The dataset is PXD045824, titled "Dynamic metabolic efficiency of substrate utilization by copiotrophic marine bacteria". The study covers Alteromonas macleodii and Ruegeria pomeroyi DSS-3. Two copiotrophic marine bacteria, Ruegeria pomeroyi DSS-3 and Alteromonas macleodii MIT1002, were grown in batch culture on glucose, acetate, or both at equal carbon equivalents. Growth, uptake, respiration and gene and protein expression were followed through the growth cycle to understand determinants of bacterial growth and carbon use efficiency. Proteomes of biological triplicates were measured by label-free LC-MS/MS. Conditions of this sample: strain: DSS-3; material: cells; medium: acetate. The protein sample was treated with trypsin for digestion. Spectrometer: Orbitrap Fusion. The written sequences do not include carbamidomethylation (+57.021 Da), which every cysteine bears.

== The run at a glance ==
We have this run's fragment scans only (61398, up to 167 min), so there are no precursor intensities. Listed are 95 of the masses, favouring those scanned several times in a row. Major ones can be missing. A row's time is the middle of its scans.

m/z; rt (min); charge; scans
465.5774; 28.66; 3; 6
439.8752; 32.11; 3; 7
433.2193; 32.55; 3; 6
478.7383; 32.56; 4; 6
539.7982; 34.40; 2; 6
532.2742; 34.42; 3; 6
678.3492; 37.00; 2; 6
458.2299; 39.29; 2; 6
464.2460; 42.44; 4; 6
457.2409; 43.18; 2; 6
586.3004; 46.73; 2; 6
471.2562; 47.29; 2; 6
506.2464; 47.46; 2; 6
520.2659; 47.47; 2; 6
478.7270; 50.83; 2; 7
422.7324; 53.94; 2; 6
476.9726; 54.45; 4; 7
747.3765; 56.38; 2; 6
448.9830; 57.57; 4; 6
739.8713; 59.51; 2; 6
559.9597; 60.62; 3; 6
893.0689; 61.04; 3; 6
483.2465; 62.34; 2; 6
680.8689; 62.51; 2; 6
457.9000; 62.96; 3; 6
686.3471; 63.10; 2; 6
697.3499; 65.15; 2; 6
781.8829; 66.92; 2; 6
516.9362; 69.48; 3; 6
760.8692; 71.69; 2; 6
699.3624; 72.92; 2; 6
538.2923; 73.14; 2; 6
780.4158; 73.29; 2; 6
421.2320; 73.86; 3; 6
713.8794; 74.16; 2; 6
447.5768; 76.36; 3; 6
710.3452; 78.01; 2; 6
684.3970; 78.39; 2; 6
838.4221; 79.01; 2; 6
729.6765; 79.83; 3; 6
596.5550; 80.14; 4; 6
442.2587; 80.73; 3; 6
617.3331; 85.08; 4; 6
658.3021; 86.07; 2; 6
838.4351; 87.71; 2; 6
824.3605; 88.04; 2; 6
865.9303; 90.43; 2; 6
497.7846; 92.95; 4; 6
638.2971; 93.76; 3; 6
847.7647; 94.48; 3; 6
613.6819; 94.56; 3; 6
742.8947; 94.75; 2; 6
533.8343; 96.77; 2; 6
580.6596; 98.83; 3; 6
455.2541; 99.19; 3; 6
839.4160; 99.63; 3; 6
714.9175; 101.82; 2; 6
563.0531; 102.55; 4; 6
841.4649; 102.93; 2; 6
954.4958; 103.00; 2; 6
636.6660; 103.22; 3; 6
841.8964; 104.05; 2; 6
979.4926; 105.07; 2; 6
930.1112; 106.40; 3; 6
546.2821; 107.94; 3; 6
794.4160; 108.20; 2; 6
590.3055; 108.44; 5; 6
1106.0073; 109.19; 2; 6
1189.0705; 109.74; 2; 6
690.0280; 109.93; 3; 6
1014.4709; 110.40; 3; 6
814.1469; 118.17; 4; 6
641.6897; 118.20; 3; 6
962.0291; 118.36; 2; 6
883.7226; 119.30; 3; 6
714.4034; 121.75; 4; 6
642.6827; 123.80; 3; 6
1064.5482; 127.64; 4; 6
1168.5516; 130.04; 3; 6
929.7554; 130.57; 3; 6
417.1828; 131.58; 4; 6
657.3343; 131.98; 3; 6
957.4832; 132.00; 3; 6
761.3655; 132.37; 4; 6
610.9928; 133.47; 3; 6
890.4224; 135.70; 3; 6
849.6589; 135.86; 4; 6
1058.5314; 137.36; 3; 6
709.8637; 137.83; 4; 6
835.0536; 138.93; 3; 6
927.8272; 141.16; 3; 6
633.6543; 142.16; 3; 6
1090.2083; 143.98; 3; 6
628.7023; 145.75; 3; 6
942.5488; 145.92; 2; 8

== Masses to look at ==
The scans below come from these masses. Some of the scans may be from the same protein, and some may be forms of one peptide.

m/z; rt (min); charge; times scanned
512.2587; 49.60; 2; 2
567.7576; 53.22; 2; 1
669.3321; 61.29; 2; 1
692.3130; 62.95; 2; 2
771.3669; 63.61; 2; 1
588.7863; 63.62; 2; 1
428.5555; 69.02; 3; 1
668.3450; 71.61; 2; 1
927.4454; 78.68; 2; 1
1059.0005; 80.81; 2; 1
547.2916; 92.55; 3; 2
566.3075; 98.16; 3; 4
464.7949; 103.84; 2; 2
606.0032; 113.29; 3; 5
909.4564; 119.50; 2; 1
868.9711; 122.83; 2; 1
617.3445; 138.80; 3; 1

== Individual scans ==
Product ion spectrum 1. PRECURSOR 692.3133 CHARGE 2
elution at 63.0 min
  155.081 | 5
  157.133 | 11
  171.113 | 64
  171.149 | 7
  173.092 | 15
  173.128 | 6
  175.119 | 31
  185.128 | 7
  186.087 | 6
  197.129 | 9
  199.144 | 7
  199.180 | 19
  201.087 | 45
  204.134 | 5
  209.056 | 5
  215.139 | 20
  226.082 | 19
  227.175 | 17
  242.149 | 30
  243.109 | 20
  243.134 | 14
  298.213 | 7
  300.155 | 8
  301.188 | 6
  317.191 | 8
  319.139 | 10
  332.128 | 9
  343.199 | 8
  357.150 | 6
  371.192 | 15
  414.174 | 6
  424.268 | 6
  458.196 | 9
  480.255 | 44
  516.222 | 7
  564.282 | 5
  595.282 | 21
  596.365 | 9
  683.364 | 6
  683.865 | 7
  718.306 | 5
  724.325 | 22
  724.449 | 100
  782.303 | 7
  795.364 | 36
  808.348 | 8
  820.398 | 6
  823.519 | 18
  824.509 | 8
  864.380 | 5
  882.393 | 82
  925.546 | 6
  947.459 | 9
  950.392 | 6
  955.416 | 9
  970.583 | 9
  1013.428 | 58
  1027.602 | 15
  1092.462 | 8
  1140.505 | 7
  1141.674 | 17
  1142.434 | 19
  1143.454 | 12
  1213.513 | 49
Interpretation: AVAEMSAEDYAAR - 99%
Explained peaks: y1 at 175.119, y3 at 317.191, y4 at 480.255, y5 at 595.282, y6 at 724.325, y7 at 795.364, y8 at 882.393, y9 at 1013.428, y11 at 1213.513, b2 at 171.113, b3 at 242.149, b4 at 371.192, y8-18 at 864.380, a4 at 343.199, int(AE-28) at 173.092, int(AE) at 201.087, int(VAE) at 300.155, int(AEM) at 332.128
Apparently also in the isolation window: NQNGFVPGIRPGK (2+, m/z 692.38): y2 at 204.134, b2 at 243.109, y3 at 301.188, b3 at 357.150, b4 at 414.174, y7 at 724.449, y8 at 823.519, y9 at 970.583, y10 at 1027.602

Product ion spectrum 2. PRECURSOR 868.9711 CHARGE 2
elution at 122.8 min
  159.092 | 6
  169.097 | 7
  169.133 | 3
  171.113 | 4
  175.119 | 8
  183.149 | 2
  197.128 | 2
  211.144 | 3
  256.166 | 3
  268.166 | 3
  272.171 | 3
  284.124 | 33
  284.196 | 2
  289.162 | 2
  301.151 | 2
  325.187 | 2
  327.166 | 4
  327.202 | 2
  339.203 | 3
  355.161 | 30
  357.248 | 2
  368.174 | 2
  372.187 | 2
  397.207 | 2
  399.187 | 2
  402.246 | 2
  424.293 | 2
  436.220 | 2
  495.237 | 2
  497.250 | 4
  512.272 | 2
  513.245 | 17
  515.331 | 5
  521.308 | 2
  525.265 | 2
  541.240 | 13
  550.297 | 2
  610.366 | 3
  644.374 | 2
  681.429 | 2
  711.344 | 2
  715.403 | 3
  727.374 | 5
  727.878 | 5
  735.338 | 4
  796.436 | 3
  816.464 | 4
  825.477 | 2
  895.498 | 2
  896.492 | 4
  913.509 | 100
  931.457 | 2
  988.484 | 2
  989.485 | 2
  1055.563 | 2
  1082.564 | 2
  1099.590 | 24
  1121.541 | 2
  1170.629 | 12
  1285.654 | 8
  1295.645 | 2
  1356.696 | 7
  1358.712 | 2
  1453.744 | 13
Interpretation: LGLPADAWPTAELLNR - 99%
Explained peaks: y1 at 175.119, y2 at 289.162, y3 at 402.246, y4 at 515.331, y5 at 644.374, y6 at 715.403, y7 at 816.464, y8 at 913.509, y9 at 1099.590, y9^2 at 550.297, y10 at 1170.629, y11 at 1285.654, y12 at 1356.696, y13 at 1453.744, y13^2 at 727.374, b2 at 171.113, b3 at 284.196, y8-18 at 895.498, y8-17 at 896.492, y9-17 at 1082.564, int(PA) at 169.097, int(LP-28) at 183.149, int(LP) at 211.144, int(GLP) at 268.166, int(PAD) at 284.124, int(GLPA) at 339.203, int(PADA) at 355.161, int(LPAD) at 397.207, int(PTAE) at 399.187, int(PTAEL) at 512.272, int(PADAW) at 541.240, Imm-W at 159.092, y13^2 iso1 at 727.878

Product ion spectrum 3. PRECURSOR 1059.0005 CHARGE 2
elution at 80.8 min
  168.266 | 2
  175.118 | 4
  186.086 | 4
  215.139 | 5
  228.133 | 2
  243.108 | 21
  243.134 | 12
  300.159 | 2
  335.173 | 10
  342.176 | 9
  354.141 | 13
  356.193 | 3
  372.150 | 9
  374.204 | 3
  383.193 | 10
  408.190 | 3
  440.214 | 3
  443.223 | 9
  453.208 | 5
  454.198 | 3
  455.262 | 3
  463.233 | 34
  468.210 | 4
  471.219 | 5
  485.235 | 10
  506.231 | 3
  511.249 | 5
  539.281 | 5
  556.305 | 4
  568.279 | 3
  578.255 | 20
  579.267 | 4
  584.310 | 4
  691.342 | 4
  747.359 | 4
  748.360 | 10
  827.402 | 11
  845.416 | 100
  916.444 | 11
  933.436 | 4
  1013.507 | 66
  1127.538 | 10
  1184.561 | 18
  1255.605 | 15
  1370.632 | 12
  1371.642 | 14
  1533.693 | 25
Interpretation: LEGGQVYDAGNPAPGLDGAGMK - 99%
Explained peaks: y3 at 335.173, y5 at 463.233, y6 at 578.255, y7 at 691.342, y8 at 748.360, y9 at 845.416, y10 at 916.444, y11 at 1013.507, y12 at 1127.538, y13 at 1184.561, y14 at 1255.605, y15 at 1370.632, y16 at 1533.693, b2 at 243.134, b3 at 300.159, b5 at 485.235, b6 at 584.310, b7 at 747.359, b9 at 933.436, y9-18 at 827.402, b5-17 at 468.210, a2 at 215.139, a6 at 556.305, int(GQ) at 186.086, int(QV) at 228.133, int(GGQ) at 243.108, int(GGQV) at 342.176, int(EGGQ) at 372.150, int(PGLD) at 383.193, int(PGLDG) at 440.214, int(PGLDGA) at 511.249, y15 iso1 at 1371.642

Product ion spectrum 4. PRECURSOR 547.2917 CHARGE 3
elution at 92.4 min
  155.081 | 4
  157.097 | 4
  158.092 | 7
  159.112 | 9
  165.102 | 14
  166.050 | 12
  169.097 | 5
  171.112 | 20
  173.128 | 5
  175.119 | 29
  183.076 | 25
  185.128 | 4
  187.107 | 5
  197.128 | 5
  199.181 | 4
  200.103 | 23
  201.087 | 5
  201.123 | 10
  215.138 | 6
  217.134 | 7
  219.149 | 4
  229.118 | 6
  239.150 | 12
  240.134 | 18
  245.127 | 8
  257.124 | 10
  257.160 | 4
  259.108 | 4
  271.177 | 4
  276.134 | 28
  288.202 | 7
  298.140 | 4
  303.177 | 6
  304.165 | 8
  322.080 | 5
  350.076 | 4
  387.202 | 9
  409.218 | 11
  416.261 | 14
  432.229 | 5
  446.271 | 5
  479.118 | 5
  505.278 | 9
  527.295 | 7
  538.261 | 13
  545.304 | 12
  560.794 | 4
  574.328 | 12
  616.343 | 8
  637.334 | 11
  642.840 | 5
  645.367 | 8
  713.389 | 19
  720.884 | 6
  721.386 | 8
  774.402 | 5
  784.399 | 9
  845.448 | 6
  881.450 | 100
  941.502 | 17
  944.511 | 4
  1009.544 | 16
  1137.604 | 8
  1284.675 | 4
Interpretation: AQGVFQKPFVEFSR - 99%
Explained peaks: y1 at 175.119, y3 at 409.218, y4 at 538.261, y5 at 637.334, y6 at 784.399, y7 at 881.450, y8 at 1009.544, y8^2 at 505.278, y9 at 1137.604, y10 at 1284.675, y10^2 at 642.840, y12^2 at 720.884, b2 at 200.103, b3 at 257.124, y1-17 at 158.092, y2-17 at 245.127, y9-17^2 at 560.794, b2-17 at 183.076, int(GV) at 157.097, int(VE-28) at 201.123, int(VE) at 229.118, int(QK) at 257.160, int(FQ) at 276.134, int(GVF) at 304.165, y12^2 iso1 at 721.386

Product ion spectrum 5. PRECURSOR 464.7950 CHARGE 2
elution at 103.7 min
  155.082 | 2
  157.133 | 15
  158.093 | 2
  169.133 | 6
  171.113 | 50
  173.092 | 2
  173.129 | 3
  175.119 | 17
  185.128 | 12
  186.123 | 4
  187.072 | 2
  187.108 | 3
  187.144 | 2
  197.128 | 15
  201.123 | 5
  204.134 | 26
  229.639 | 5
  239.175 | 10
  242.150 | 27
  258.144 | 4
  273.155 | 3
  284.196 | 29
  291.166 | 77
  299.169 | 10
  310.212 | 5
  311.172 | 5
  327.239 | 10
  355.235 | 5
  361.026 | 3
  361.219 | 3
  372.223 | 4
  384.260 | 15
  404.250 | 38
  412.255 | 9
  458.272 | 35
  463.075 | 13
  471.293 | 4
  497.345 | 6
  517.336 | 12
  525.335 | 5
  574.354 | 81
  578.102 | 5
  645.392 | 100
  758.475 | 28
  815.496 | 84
Interpretation: LGLAGLLSGK - 99%
Explained peaks: y2 at 204.134, y3 at 291.166, y4 at 404.250, y5 at 517.336, y6 at 574.354, y7 at 645.392, y8 at 758.475, y9 at 815.496, b2 at 171.113, b3 at 284.196, b4 at 355.235, b5 at 412.255, b6 at 525.335, y2-18 at 186.123, y2-17 at 187.108, y3-18 at 273.155, a4 at 327.239, a5 at 384.260, a6 at 497.345, int(LA-28) at 157.133, int(LS-28) at 173.129, int(LA) at 185.128, int(LS) at 201.123, int(GLA) at 242.150, int(LSG) at 258.144, int(GLAG) at 299.169

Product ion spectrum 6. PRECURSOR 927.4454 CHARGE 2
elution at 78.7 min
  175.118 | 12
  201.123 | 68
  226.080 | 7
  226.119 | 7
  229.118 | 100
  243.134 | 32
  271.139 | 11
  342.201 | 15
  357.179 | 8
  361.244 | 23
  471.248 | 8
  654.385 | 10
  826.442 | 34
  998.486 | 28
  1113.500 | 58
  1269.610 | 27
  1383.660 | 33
Interpretation: DILENGVDGDGDGHVTLK - 99%
Explained peaks: y3 at 361.244, y6 at 654.385, y8 at 826.442, y10 at 998.486, y11 at 1113.500, y13 at 1269.610, y14 at 1383.660, b2 at 229.118, b3 at 342.201, b4 at 471.248, a2 at 201.123, int(LE) at 243.134, int(NGV) at 271.139, int(LEN) at 357.179

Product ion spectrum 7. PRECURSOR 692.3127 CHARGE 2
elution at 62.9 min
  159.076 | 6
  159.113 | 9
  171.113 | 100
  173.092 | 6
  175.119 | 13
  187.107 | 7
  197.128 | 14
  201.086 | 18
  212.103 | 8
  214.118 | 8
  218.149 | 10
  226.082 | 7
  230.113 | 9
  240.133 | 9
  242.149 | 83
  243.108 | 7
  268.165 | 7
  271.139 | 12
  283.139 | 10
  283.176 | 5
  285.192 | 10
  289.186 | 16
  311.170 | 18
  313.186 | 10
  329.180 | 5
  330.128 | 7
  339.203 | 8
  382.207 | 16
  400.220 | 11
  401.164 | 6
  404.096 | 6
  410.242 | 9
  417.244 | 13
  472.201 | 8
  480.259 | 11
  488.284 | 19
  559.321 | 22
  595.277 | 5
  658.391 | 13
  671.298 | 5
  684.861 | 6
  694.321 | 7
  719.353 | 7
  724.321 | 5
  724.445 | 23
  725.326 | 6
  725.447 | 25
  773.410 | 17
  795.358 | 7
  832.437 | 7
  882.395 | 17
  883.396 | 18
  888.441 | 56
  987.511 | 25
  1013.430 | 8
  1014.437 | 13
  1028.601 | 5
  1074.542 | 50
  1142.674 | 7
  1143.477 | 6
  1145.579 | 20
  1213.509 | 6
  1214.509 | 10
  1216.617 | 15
The same precursor as scan 1 and at about the same time. The peaks in common include scan 1's y1, y4, y5, y6, y7, y8, y9 and y11.
Interpretation: AVAEMSAEDYAAR - 99%
Explained peaks: y1 at 175.119, y4 at 480.259, y5 at 595.277, y6 at 724.321, y7 at 795.358, y8 at 882.395, y9 at 1013.430, y11 at 1213.509, b2 at 171.113, b3 at 242.149, y8 iso1 at 883.396

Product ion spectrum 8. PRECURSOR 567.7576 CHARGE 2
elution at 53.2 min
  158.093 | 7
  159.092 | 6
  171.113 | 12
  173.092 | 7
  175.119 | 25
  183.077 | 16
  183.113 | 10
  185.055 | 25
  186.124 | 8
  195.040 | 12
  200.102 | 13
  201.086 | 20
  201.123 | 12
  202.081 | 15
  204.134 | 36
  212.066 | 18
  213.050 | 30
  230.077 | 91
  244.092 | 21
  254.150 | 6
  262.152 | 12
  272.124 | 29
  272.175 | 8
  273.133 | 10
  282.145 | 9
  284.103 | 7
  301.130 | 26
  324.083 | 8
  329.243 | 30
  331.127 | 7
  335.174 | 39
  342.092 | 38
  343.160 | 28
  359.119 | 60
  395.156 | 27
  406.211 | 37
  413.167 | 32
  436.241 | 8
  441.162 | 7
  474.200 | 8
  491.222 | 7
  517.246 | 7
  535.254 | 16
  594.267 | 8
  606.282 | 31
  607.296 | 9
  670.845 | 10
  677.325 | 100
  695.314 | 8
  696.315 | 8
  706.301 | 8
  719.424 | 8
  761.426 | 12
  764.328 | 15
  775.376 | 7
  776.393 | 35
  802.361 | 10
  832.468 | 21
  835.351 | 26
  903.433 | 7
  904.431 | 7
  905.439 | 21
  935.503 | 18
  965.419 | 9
Interpretation: DNEVAAEAMGK - 99%
Explained peaks: y2 at 204.134, y3 at 335.174, y4 at 406.211, y5 at 535.254, y7 at 677.325, y8 at 776.393, y9 at 905.439, b2 at 230.077, b3 at 359.119, y2-18 at 186.124, y5-18 at 517.246, b2-18 at 212.066, b2-17 at 213.050, b3-17 at 342.092, b4-17 at 441.162, a2 at 202.081, a3 at 331.127, int(VA) at 171.113, int(AE-28) at 173.092, int(AE-18) at 183.077, int(AE) at 201.086, int(NE) at 244.092, int(AAE) at 272.124, int(NEV) at 343.160

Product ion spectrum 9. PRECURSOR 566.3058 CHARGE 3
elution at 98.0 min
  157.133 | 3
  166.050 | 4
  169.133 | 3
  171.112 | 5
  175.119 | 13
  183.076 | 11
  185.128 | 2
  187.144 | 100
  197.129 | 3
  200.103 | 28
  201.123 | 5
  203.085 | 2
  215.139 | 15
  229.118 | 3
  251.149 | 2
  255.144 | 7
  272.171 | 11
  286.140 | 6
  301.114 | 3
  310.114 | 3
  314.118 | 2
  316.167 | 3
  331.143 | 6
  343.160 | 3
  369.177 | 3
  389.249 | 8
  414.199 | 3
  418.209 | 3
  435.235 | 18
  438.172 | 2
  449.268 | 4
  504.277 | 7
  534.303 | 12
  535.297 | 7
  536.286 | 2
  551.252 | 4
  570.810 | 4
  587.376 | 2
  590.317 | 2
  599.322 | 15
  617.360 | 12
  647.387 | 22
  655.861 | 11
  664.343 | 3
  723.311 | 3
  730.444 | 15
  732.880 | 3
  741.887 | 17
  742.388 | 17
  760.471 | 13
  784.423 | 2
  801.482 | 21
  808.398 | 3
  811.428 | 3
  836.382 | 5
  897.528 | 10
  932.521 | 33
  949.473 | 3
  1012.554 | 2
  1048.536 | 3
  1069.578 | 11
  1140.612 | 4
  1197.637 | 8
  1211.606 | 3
Interpretation: TLGDLGAGDHLLVYPR - 99%
Explained peaks: y1 at 175.119, y2 at 272.171, y3 at 435.235, y4 at 534.303, y5 at 647.387, y6 at 760.471, y7 at 897.528, y7^2 at 449.268, y8 at 1012.554, y9 at 1069.578, y9^2 at 535.297, y10 at 1140.612, y10^2 at 570.810, y11 at 1197.637, y11^2 at 599.322, y12^2 at 655.861, y14^2 at 741.887, b2 at 215.139, y2-17 at 255.144, y3-17 at 418.209, y11-18^2 at 590.317, y14-18^2 at 732.880, b2-18 at 197.129, b4-18 at 369.177, a2 at 187.144, int(LG) at 171.112, int(DL-28) at 201.123, int(DL) at 229.118, int(HL) at 251.149, int(LGD) at 286.140, int(GAGD) at 301.114, int(GDH) at 310.114, int(GDLG) at 343.160, y14^2 iso1 at 742.388

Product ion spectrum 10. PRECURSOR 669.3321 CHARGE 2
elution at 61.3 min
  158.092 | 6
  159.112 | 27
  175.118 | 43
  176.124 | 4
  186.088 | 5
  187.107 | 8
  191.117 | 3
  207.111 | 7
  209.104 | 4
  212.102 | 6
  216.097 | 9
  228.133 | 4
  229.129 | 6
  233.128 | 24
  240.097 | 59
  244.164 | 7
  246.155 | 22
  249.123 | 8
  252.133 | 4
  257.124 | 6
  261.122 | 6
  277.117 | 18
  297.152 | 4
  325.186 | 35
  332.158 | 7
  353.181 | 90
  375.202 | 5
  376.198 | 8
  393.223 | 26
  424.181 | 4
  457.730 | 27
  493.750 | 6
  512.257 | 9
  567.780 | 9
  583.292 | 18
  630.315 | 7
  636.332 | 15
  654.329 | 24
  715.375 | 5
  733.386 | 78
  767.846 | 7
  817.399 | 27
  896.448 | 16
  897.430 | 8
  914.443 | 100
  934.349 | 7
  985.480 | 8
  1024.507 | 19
Interpretation: (pyro)-QQLAPYAAHEAR - 99%
Explained peaks: y1 at 175.118, y2 at 246.155, y3 at 375.202, y4 at 512.257, y5 at 583.292, y6 at 654.329, y7 at 817.399, y8 at 914.443, y8^2 at 457.730, y9 at 985.480, b2 at 240.097, b3 at 353.181, y1-17 at 158.092, y2-17 at 229.129, y8-17 at 897.430, a2 at 212.102, a3 at 325.186, int(AH) at 209.104, int(PY-28) at 233.128, int(PY) at 261.122, int(APY) at 332.158
Apparently also in the isolation window: SVQGAYPPGSTFK (2+, m/z 669.84): b2 at 187.107, y6 at 636.332, y7 at 733.386, y8 at 896.448, y10 at 1024.507

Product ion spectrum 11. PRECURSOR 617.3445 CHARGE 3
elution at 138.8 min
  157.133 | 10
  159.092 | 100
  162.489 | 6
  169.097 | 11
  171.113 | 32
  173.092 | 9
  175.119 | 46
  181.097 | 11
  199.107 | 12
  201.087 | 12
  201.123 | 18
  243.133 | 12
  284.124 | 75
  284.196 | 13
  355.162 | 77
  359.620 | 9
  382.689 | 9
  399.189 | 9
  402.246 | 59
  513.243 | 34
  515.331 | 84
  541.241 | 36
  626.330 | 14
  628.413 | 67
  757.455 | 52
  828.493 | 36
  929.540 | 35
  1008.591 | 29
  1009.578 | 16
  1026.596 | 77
Against scan 2, this peptide measures about 113.08 Da heavier. Recurring here: that scan's b2 and b3. Moved by the same mass: that scan's y2 to 402.246 (y3 here), y3 to 515.331 (y4 here), y4 to 628.413 (y5 here), y5 to 757.455 (y6 here), y6 to 828.493 (y7 here).
Interpretation: LGLPADAWPTAELLNRL - 99%
Explained peaks: y3 at 402.246, y4 at 515.331, y5 at 628.413, y6 at 757.455, y7 at 828.493, y8 at 929.540, y9 at 1026.596, b2 at 171.113, b3 at 284.196, y9-18 at 1008.591, int(PA) at 169.097, int(TA) at 173.092, int(PT-18) at 181.097, int(PT) at 199.107, int(AE) at 201.087, int(EL) at 243.133, int(PAD) at 284.124, int(PADA) at 355.162, int(PTAE) at 399.189, int(PADAW) at 541.241, Imm-W at 159.092

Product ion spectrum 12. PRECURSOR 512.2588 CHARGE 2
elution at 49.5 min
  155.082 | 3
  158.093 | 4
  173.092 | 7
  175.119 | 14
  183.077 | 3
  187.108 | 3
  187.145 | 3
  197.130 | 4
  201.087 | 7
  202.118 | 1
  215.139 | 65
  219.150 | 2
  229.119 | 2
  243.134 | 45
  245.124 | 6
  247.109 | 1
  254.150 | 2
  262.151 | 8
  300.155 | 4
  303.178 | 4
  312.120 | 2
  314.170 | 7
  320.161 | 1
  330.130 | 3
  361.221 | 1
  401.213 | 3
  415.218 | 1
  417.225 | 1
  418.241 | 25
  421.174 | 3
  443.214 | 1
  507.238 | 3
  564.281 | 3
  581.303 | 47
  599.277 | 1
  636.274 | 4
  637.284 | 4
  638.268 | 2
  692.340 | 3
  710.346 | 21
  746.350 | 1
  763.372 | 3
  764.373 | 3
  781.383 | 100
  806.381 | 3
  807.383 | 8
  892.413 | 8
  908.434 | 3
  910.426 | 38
Interpretation: IEAEYGVSR - 99%
Explained peaks: y1 at 175.119, y2 at 262.151, y3 at 361.221, y4 at 418.241, y5 at 581.303, y6 at 710.346, y7 at 781.383, y8 at 910.426, b2 at 243.134, b3 at 314.170, b4 at 443.214, y1-17 at 158.093, y2-17 at 245.124, y4-17 at 401.213, y5-17 at 564.281, y6-18 at 692.340, y7-18 at 763.372, y8-18 at 892.413, a2 at 215.139, a4 at 415.218, int(EA-28) at 173.092, int(EA-18) at 183.077, int(VS) at 187.108, int(EA) at 201.087, int(EAE-18) at 312.120, int(YGV) at 320.161, int(EAE) at 330.130, int(AEYG) at 421.174

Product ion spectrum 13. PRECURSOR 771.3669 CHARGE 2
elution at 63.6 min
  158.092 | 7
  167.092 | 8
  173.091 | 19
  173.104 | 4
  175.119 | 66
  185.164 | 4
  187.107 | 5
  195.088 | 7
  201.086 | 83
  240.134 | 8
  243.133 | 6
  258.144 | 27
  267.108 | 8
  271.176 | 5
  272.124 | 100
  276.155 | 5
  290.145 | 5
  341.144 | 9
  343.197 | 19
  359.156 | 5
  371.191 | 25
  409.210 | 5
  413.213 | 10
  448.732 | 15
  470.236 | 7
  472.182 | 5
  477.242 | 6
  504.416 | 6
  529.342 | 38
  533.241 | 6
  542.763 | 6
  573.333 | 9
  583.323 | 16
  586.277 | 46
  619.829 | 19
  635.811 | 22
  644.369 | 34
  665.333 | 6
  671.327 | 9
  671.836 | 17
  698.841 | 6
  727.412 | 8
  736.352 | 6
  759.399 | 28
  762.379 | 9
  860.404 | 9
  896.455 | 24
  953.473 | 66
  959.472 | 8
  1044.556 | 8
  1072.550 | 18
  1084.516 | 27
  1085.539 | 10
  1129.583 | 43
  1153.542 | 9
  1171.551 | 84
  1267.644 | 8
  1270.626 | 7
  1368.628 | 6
Interpretation: AEAVSMGHDAALVDR - 90%
Explained peaks: y1 at 175.119, y2 at 290.145, y5 at 573.333, y6 at 644.369, y7 at 759.399, y8 at 896.455, y8^2 at 448.732, y9 at 953.473, y9^2 at 477.242, y10 at 1084.516, y10^2 at 542.763, y11 at 1171.551, y11^2 at 586.277, y12 at 1270.626, y12^2 at 635.811, y13^2 at 671.327, b2 at 201.086, b3 at 272.124, b4 at 371.191, y1-17 at 158.092, a2 at 173.091, a4 at 343.197, int(GH-28) at 167.092, int(VS) at 187.107, int(GH) at 195.088, int(AVS-18) at 240.134, int(AVS) at 258.144
Apparently also in the isolation window: FNDRPVMVIGHEK (2+, m/z 771.39): y2 at 276.155, y3 at 413.213, y4 at 470.236, b4 at 533.241, b7 at 860.404, b8 at 959.472, b9 at 1072.550, b10 at 1129.583

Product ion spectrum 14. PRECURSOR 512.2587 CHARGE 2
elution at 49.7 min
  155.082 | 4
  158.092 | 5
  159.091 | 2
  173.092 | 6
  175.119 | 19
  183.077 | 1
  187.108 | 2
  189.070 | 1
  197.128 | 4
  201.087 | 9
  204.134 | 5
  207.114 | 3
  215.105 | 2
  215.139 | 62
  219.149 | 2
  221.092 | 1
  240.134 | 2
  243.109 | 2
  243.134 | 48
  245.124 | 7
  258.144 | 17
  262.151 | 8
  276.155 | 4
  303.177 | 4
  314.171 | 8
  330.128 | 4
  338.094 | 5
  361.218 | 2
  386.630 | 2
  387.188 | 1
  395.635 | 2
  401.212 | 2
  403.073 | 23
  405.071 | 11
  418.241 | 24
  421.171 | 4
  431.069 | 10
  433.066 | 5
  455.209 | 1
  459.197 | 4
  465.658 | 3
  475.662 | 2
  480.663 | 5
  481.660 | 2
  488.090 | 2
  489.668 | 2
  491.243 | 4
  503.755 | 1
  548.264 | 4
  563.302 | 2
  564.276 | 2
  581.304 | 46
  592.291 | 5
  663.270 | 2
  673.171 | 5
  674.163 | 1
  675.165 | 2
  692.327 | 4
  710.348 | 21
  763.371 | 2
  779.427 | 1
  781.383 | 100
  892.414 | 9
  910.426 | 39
Same precursor as scan 12 and at about the same time. Shared peaks include that scan's y1, y2, y3, y4, y5, y6, y7 and y8.
Interpretation: IEAEYGVSR - 99%
Explained peaks: y1 at 175.119, y2 at 262.151, y3 at 361.218, y4 at 418.241, y5 at 581.304, y6 at 710.348, y7 at 781.383, y8 at 910.426, b2 at 243.134, b3 at 314.171, y1-17 at 158.092, y2-17 at 245.124, y4-17 at 401.212, y5-17 at 564.276, y7-18 at 763.371, y8-18 at 892.414, a2 at 215.139, int(EA-28) at 173.092, int(EA-18) at 183.077, int(VS) at 187.108, int(EA) at 201.087, int(YG) at 221.092, int(EAE) at 330.128, int(AEYG) at 421.171

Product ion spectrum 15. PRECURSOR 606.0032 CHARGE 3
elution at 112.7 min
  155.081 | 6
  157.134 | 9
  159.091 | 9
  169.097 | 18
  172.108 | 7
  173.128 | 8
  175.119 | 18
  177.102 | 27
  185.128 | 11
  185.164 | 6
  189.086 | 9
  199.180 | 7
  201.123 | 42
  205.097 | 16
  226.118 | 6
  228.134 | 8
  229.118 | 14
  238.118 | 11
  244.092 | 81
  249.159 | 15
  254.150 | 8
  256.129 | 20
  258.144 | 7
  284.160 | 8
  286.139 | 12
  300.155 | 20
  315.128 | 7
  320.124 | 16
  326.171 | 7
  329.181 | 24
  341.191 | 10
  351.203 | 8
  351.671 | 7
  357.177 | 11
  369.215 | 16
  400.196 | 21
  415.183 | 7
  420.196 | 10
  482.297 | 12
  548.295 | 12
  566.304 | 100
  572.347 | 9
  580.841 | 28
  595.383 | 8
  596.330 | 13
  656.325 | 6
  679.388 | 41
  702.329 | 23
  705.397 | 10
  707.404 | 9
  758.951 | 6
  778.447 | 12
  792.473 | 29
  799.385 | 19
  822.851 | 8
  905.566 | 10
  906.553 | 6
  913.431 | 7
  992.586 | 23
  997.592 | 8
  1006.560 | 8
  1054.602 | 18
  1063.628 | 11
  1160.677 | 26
Interpretation: AGDLADLPASLILPQGHK - 99%
Explained peaks: y3 at 341.191, y5 at 566.304, y6 at 679.388, y7 at 792.473, y9 at 992.586, y10 at 1063.628, y11 at 1160.677, y11^2 at 580.841, b3 at 244.092, b4 at 357.177, b7 at 656.325, y15-17^2 at 778.447, a4 at 329.181, int(PAS-18) at 238.118, int(PAS) at 256.129, int(GDL) at 286.139, int(DLA) at 300.155, int(DLP) at 326.171, int(LPAS) at 369.215, int(DLAD) at 415.183, int(PQGH) at 420.196, int(PASLI) at 482.297, int(PASLIL) at 595.383

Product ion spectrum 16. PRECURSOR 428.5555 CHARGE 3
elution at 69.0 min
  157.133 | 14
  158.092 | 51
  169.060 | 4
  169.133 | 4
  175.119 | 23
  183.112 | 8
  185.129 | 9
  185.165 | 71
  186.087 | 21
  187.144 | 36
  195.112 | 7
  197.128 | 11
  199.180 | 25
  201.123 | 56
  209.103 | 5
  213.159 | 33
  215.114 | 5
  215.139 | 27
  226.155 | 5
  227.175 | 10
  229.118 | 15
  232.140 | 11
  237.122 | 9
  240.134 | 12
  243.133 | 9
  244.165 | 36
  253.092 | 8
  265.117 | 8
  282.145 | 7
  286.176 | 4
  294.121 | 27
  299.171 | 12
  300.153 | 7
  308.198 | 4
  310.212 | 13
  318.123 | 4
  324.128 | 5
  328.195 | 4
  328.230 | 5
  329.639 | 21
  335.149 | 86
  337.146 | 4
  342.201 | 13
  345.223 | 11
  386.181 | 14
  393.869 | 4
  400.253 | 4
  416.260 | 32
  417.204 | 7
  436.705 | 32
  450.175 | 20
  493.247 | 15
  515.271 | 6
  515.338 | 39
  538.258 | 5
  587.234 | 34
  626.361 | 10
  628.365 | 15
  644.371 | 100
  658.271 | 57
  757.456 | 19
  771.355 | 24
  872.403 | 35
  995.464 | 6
Interpretation: NALITLAHDCR - 99%
Explained peaks: y1 at 175.119, y2 at 335.149, y3 at 450.175, y4 at 587.234, y4^2 at 294.121, y5 at 658.271, y5^2 at 329.639, y6 at 771.355, y6^2 at 386.181, y7 at 872.403, y7^2 at 436.705, y8^2 at 493.247, b2 at 186.087, b3 at 299.171, y2-17 at 318.123, b2-17 at 169.060, b3-17 at 282.145, a2 at 158.092, int(TLA) at 286.176, int(AHD) at 324.128
Apparently also in the isolation window: VLEVAIGR (2+, m/z 428.77): b2 at 213.159, y2 at 232.140, b3 at 342.201, y3 at 345.223, y4 at 416.260, y6 at 644.371, y7 at 757.456

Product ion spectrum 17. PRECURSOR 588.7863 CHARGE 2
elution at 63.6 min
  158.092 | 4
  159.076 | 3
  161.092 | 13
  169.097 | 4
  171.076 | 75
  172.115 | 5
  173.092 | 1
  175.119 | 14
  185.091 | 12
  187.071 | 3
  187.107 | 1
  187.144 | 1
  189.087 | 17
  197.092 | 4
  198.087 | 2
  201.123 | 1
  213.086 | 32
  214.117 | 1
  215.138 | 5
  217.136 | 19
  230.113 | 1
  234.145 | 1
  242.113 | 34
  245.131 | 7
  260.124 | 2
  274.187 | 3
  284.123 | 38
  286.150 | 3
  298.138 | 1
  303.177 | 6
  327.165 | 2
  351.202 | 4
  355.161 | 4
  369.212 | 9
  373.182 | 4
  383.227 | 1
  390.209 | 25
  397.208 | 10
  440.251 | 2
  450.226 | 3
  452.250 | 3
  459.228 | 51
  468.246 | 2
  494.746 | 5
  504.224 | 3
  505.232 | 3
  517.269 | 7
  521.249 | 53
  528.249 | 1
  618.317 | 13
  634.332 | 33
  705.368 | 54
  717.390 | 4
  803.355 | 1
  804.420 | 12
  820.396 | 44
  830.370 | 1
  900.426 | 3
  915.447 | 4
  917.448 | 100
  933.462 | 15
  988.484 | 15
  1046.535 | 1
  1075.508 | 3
Interpretation: TSAPDALMSGAR - 99%
Explained peaks: y1 at 175.119, y3 at 303.177, y4 at 390.209, y5 at 521.249, y6 at 634.332, y7 at 705.368, y8 at 820.396, y9 at 917.448, y9^2 at 459.228, y10 at 988.484, y10^2 at 494.746, y11 at 1075.508, b2 at 189.087, b3 at 260.124, y1-17 at 158.092, y3-17 at 286.150, y4-17 at 373.182, y5-17 at 504.224, y9-17 at 900.426, y9-18^2 at 450.226, b2-18 at 171.076, b3-18 at 242.113, a2 at 161.092, int(SA) at 159.076, int(AP) at 169.097, int(PD-28) at 185.091, int(DA) at 187.071, int(PD) at 213.086, int(LM-28) at 217.136, int(LM) at 245.131, int(APD) at 284.123, int(APDA) at 355.161, int(PDAL) at 397.208, int(PDALM) at 528.249

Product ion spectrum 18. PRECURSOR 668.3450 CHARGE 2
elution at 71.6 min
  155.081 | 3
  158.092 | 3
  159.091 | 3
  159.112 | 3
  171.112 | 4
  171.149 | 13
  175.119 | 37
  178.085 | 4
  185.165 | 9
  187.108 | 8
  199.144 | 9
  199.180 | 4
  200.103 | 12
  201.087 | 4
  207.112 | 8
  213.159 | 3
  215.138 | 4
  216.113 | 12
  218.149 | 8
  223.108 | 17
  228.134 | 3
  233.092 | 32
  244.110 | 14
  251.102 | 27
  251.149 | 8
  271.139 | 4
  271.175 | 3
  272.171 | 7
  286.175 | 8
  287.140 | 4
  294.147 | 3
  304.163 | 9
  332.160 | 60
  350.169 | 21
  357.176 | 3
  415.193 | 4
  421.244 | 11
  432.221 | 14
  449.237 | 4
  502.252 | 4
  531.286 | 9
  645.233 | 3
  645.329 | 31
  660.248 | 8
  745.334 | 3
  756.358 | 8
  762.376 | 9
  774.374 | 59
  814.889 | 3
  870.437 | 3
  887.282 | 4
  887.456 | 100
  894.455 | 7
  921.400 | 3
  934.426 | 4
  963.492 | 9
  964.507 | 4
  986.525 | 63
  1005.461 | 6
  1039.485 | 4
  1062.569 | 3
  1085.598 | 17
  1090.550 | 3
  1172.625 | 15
Interpretation: YSVVIENVQER - 99%
Explained peaks: y1 at 175.119, y2 at 304.163, y3 at 432.221, y4 at 531.286, y5 at 645.329, y6 at 774.374, y7 at 887.456, y8 at 986.525, y9 at 1085.598, y10 at 1172.625, b2 at 251.102, b3 at 350.169, b4 at 449.237, y1-17 at 158.092, y2-17 at 287.140, y3-17 at 415.193, y6-18 at 756.358, y7-17 at 870.437, b2-18 at 233.092, b3-18 at 332.160, a2 at 223.108, a4 at 421.244, int(SV-28) at 159.112, int(VV-28) at 171.149, int(VI-28) at 185.165, int(SV) at 187.108, int(VV) at 199.144, int(VI) at 213.159, int(VQ) at 228.134, int(SVV) at 286.175, int(IEN) at 357.176

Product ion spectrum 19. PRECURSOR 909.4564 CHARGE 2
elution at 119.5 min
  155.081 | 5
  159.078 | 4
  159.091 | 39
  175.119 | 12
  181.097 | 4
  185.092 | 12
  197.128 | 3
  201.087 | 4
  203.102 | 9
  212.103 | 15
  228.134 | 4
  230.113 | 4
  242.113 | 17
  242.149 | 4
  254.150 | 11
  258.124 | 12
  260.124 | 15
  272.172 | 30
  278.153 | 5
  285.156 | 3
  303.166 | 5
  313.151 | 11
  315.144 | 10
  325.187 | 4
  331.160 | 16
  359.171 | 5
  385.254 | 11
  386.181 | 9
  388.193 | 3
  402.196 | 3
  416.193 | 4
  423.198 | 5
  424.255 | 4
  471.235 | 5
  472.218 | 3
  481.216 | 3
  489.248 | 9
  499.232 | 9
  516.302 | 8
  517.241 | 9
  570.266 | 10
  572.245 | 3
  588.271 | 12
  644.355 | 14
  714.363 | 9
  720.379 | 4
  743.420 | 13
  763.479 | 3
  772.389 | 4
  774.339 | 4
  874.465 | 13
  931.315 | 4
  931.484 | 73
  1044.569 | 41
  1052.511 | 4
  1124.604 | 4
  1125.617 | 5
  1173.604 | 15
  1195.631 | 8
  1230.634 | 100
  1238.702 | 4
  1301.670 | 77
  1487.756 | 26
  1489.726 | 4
Interpretation: TTGAWAGEIGMVQMLPR - 99%
Explained peaks: y1 at 175.119, y2 at 272.172, y3 at 385.254, y4 at 516.302, y5 at 644.355, y6 at 743.420, y7 at 874.465, y8 at 931.484, y9 at 1044.569, y10 at 1173.604, y11 at 1230.634, y12 at 1301.670, y13 at 1487.756, b2 at 203.102, b3 at 260.124, b4 at 331.160, b5 at 517.241, b6 at 588.271, b8 at 774.339, b2-18 at 185.092, b3-18 at 242.113, b4-18 at 313.151, b5-18 at 499.232, b6-18 at 570.266, a4 at 303.166, a5 at 489.248, int(TG) at 159.078, int(TGA-18) at 212.103, int(VQ) at 228.134, int(TGA) at 230.113, int(AW) at 258.124, int(GAW) at 315.144, int(GAWA) at 386.181, int(TGAW) at 416.193, Imm-W at 159.091

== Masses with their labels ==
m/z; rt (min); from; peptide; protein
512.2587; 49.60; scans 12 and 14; IEAEYGVSR; Lytic murein transglycosylase (Q5LNH9)
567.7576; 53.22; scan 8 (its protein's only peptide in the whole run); DNEVAAEAMGK; Branched-chain amino acid ABC transporter, permease protein (Q5LS35) (rests on one peptide)
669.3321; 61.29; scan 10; (pyro)-QQLAPYAAHEAR; Glycosyl transferase CAP10 domain-containing protein (Q5LV04)
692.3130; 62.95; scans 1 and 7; AVAEMSAEDYAAR; Glycosyl transferase CAP10 domain-containing protein (Q5LV04)
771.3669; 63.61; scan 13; AEAVSMGHDAALVDR; Lytic murein transglycosylase (Q5LNH9)
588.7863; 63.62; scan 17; TSAPDALMSGAR; Lytic murein transglycosylase (Q5LNH9)
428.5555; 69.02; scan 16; NALITLAHDCR; Lytic murein transglycosylase (Q5LNH9)
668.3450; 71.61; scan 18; YSVVIENVQER; Glycosyl transferase CAP10 domain-containing protein (Q5LV04)
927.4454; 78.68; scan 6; DILENGVDGDGDGHVTLK; Lytic murein transglycosylase (Q5LNH9)
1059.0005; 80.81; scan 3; LEGGQVYDAGNPAPGLDGAGMK; Lytic murein transglycosylase (Q5LNH9)
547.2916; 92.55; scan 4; AQGVFQKPFVEFSR; Lytic murein transglycosylase (Q5LNH9)
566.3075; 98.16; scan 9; TLGDLGAGDHLLVYPR; Glycosyl transferase CAP10 domain-containing protein (Q5LV04)
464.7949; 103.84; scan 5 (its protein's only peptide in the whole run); LGLAGLLSGK; MSP domain-containing protein (Q5LTA2) (rests on one peptide)
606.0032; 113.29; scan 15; AGDLADLPASLILPQGHK; Lytic murein transglycosylase (Q5LNH9)
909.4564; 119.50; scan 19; TTGAWAGEIGMVQMLPR; Lytic murein transglycosylase (Q5LNH9)
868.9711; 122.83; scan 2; LGLPADAWPTAELLNR; Lytic murein transglycosylase (Q5LNH9)
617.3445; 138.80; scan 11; LGLPADAWPTAELLNRL; Lytic murein transglycosylase (Q5LNH9)

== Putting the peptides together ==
- Scans 1, 7, 9, 10 and 18: 4 peptides of Glycosyl transferase CAP10 domain-containing protein (SPO0898, Q5LV04). These scans cover residues 41-56, 189-199, 245-257 and 266-277 of its 286 residues.
- Scans 2, 3, 4, 6, 11, 12, 13, 14, 15, 16, 17 and 19: 11 peptides of Lytic murein transglycosylase (SPO3226, Q5LNH9). These scans cover residues 34-48, 65-78, 103-111, 135-145, 171-217, 265-282, 315-336 and 371-387 of its 387 residues.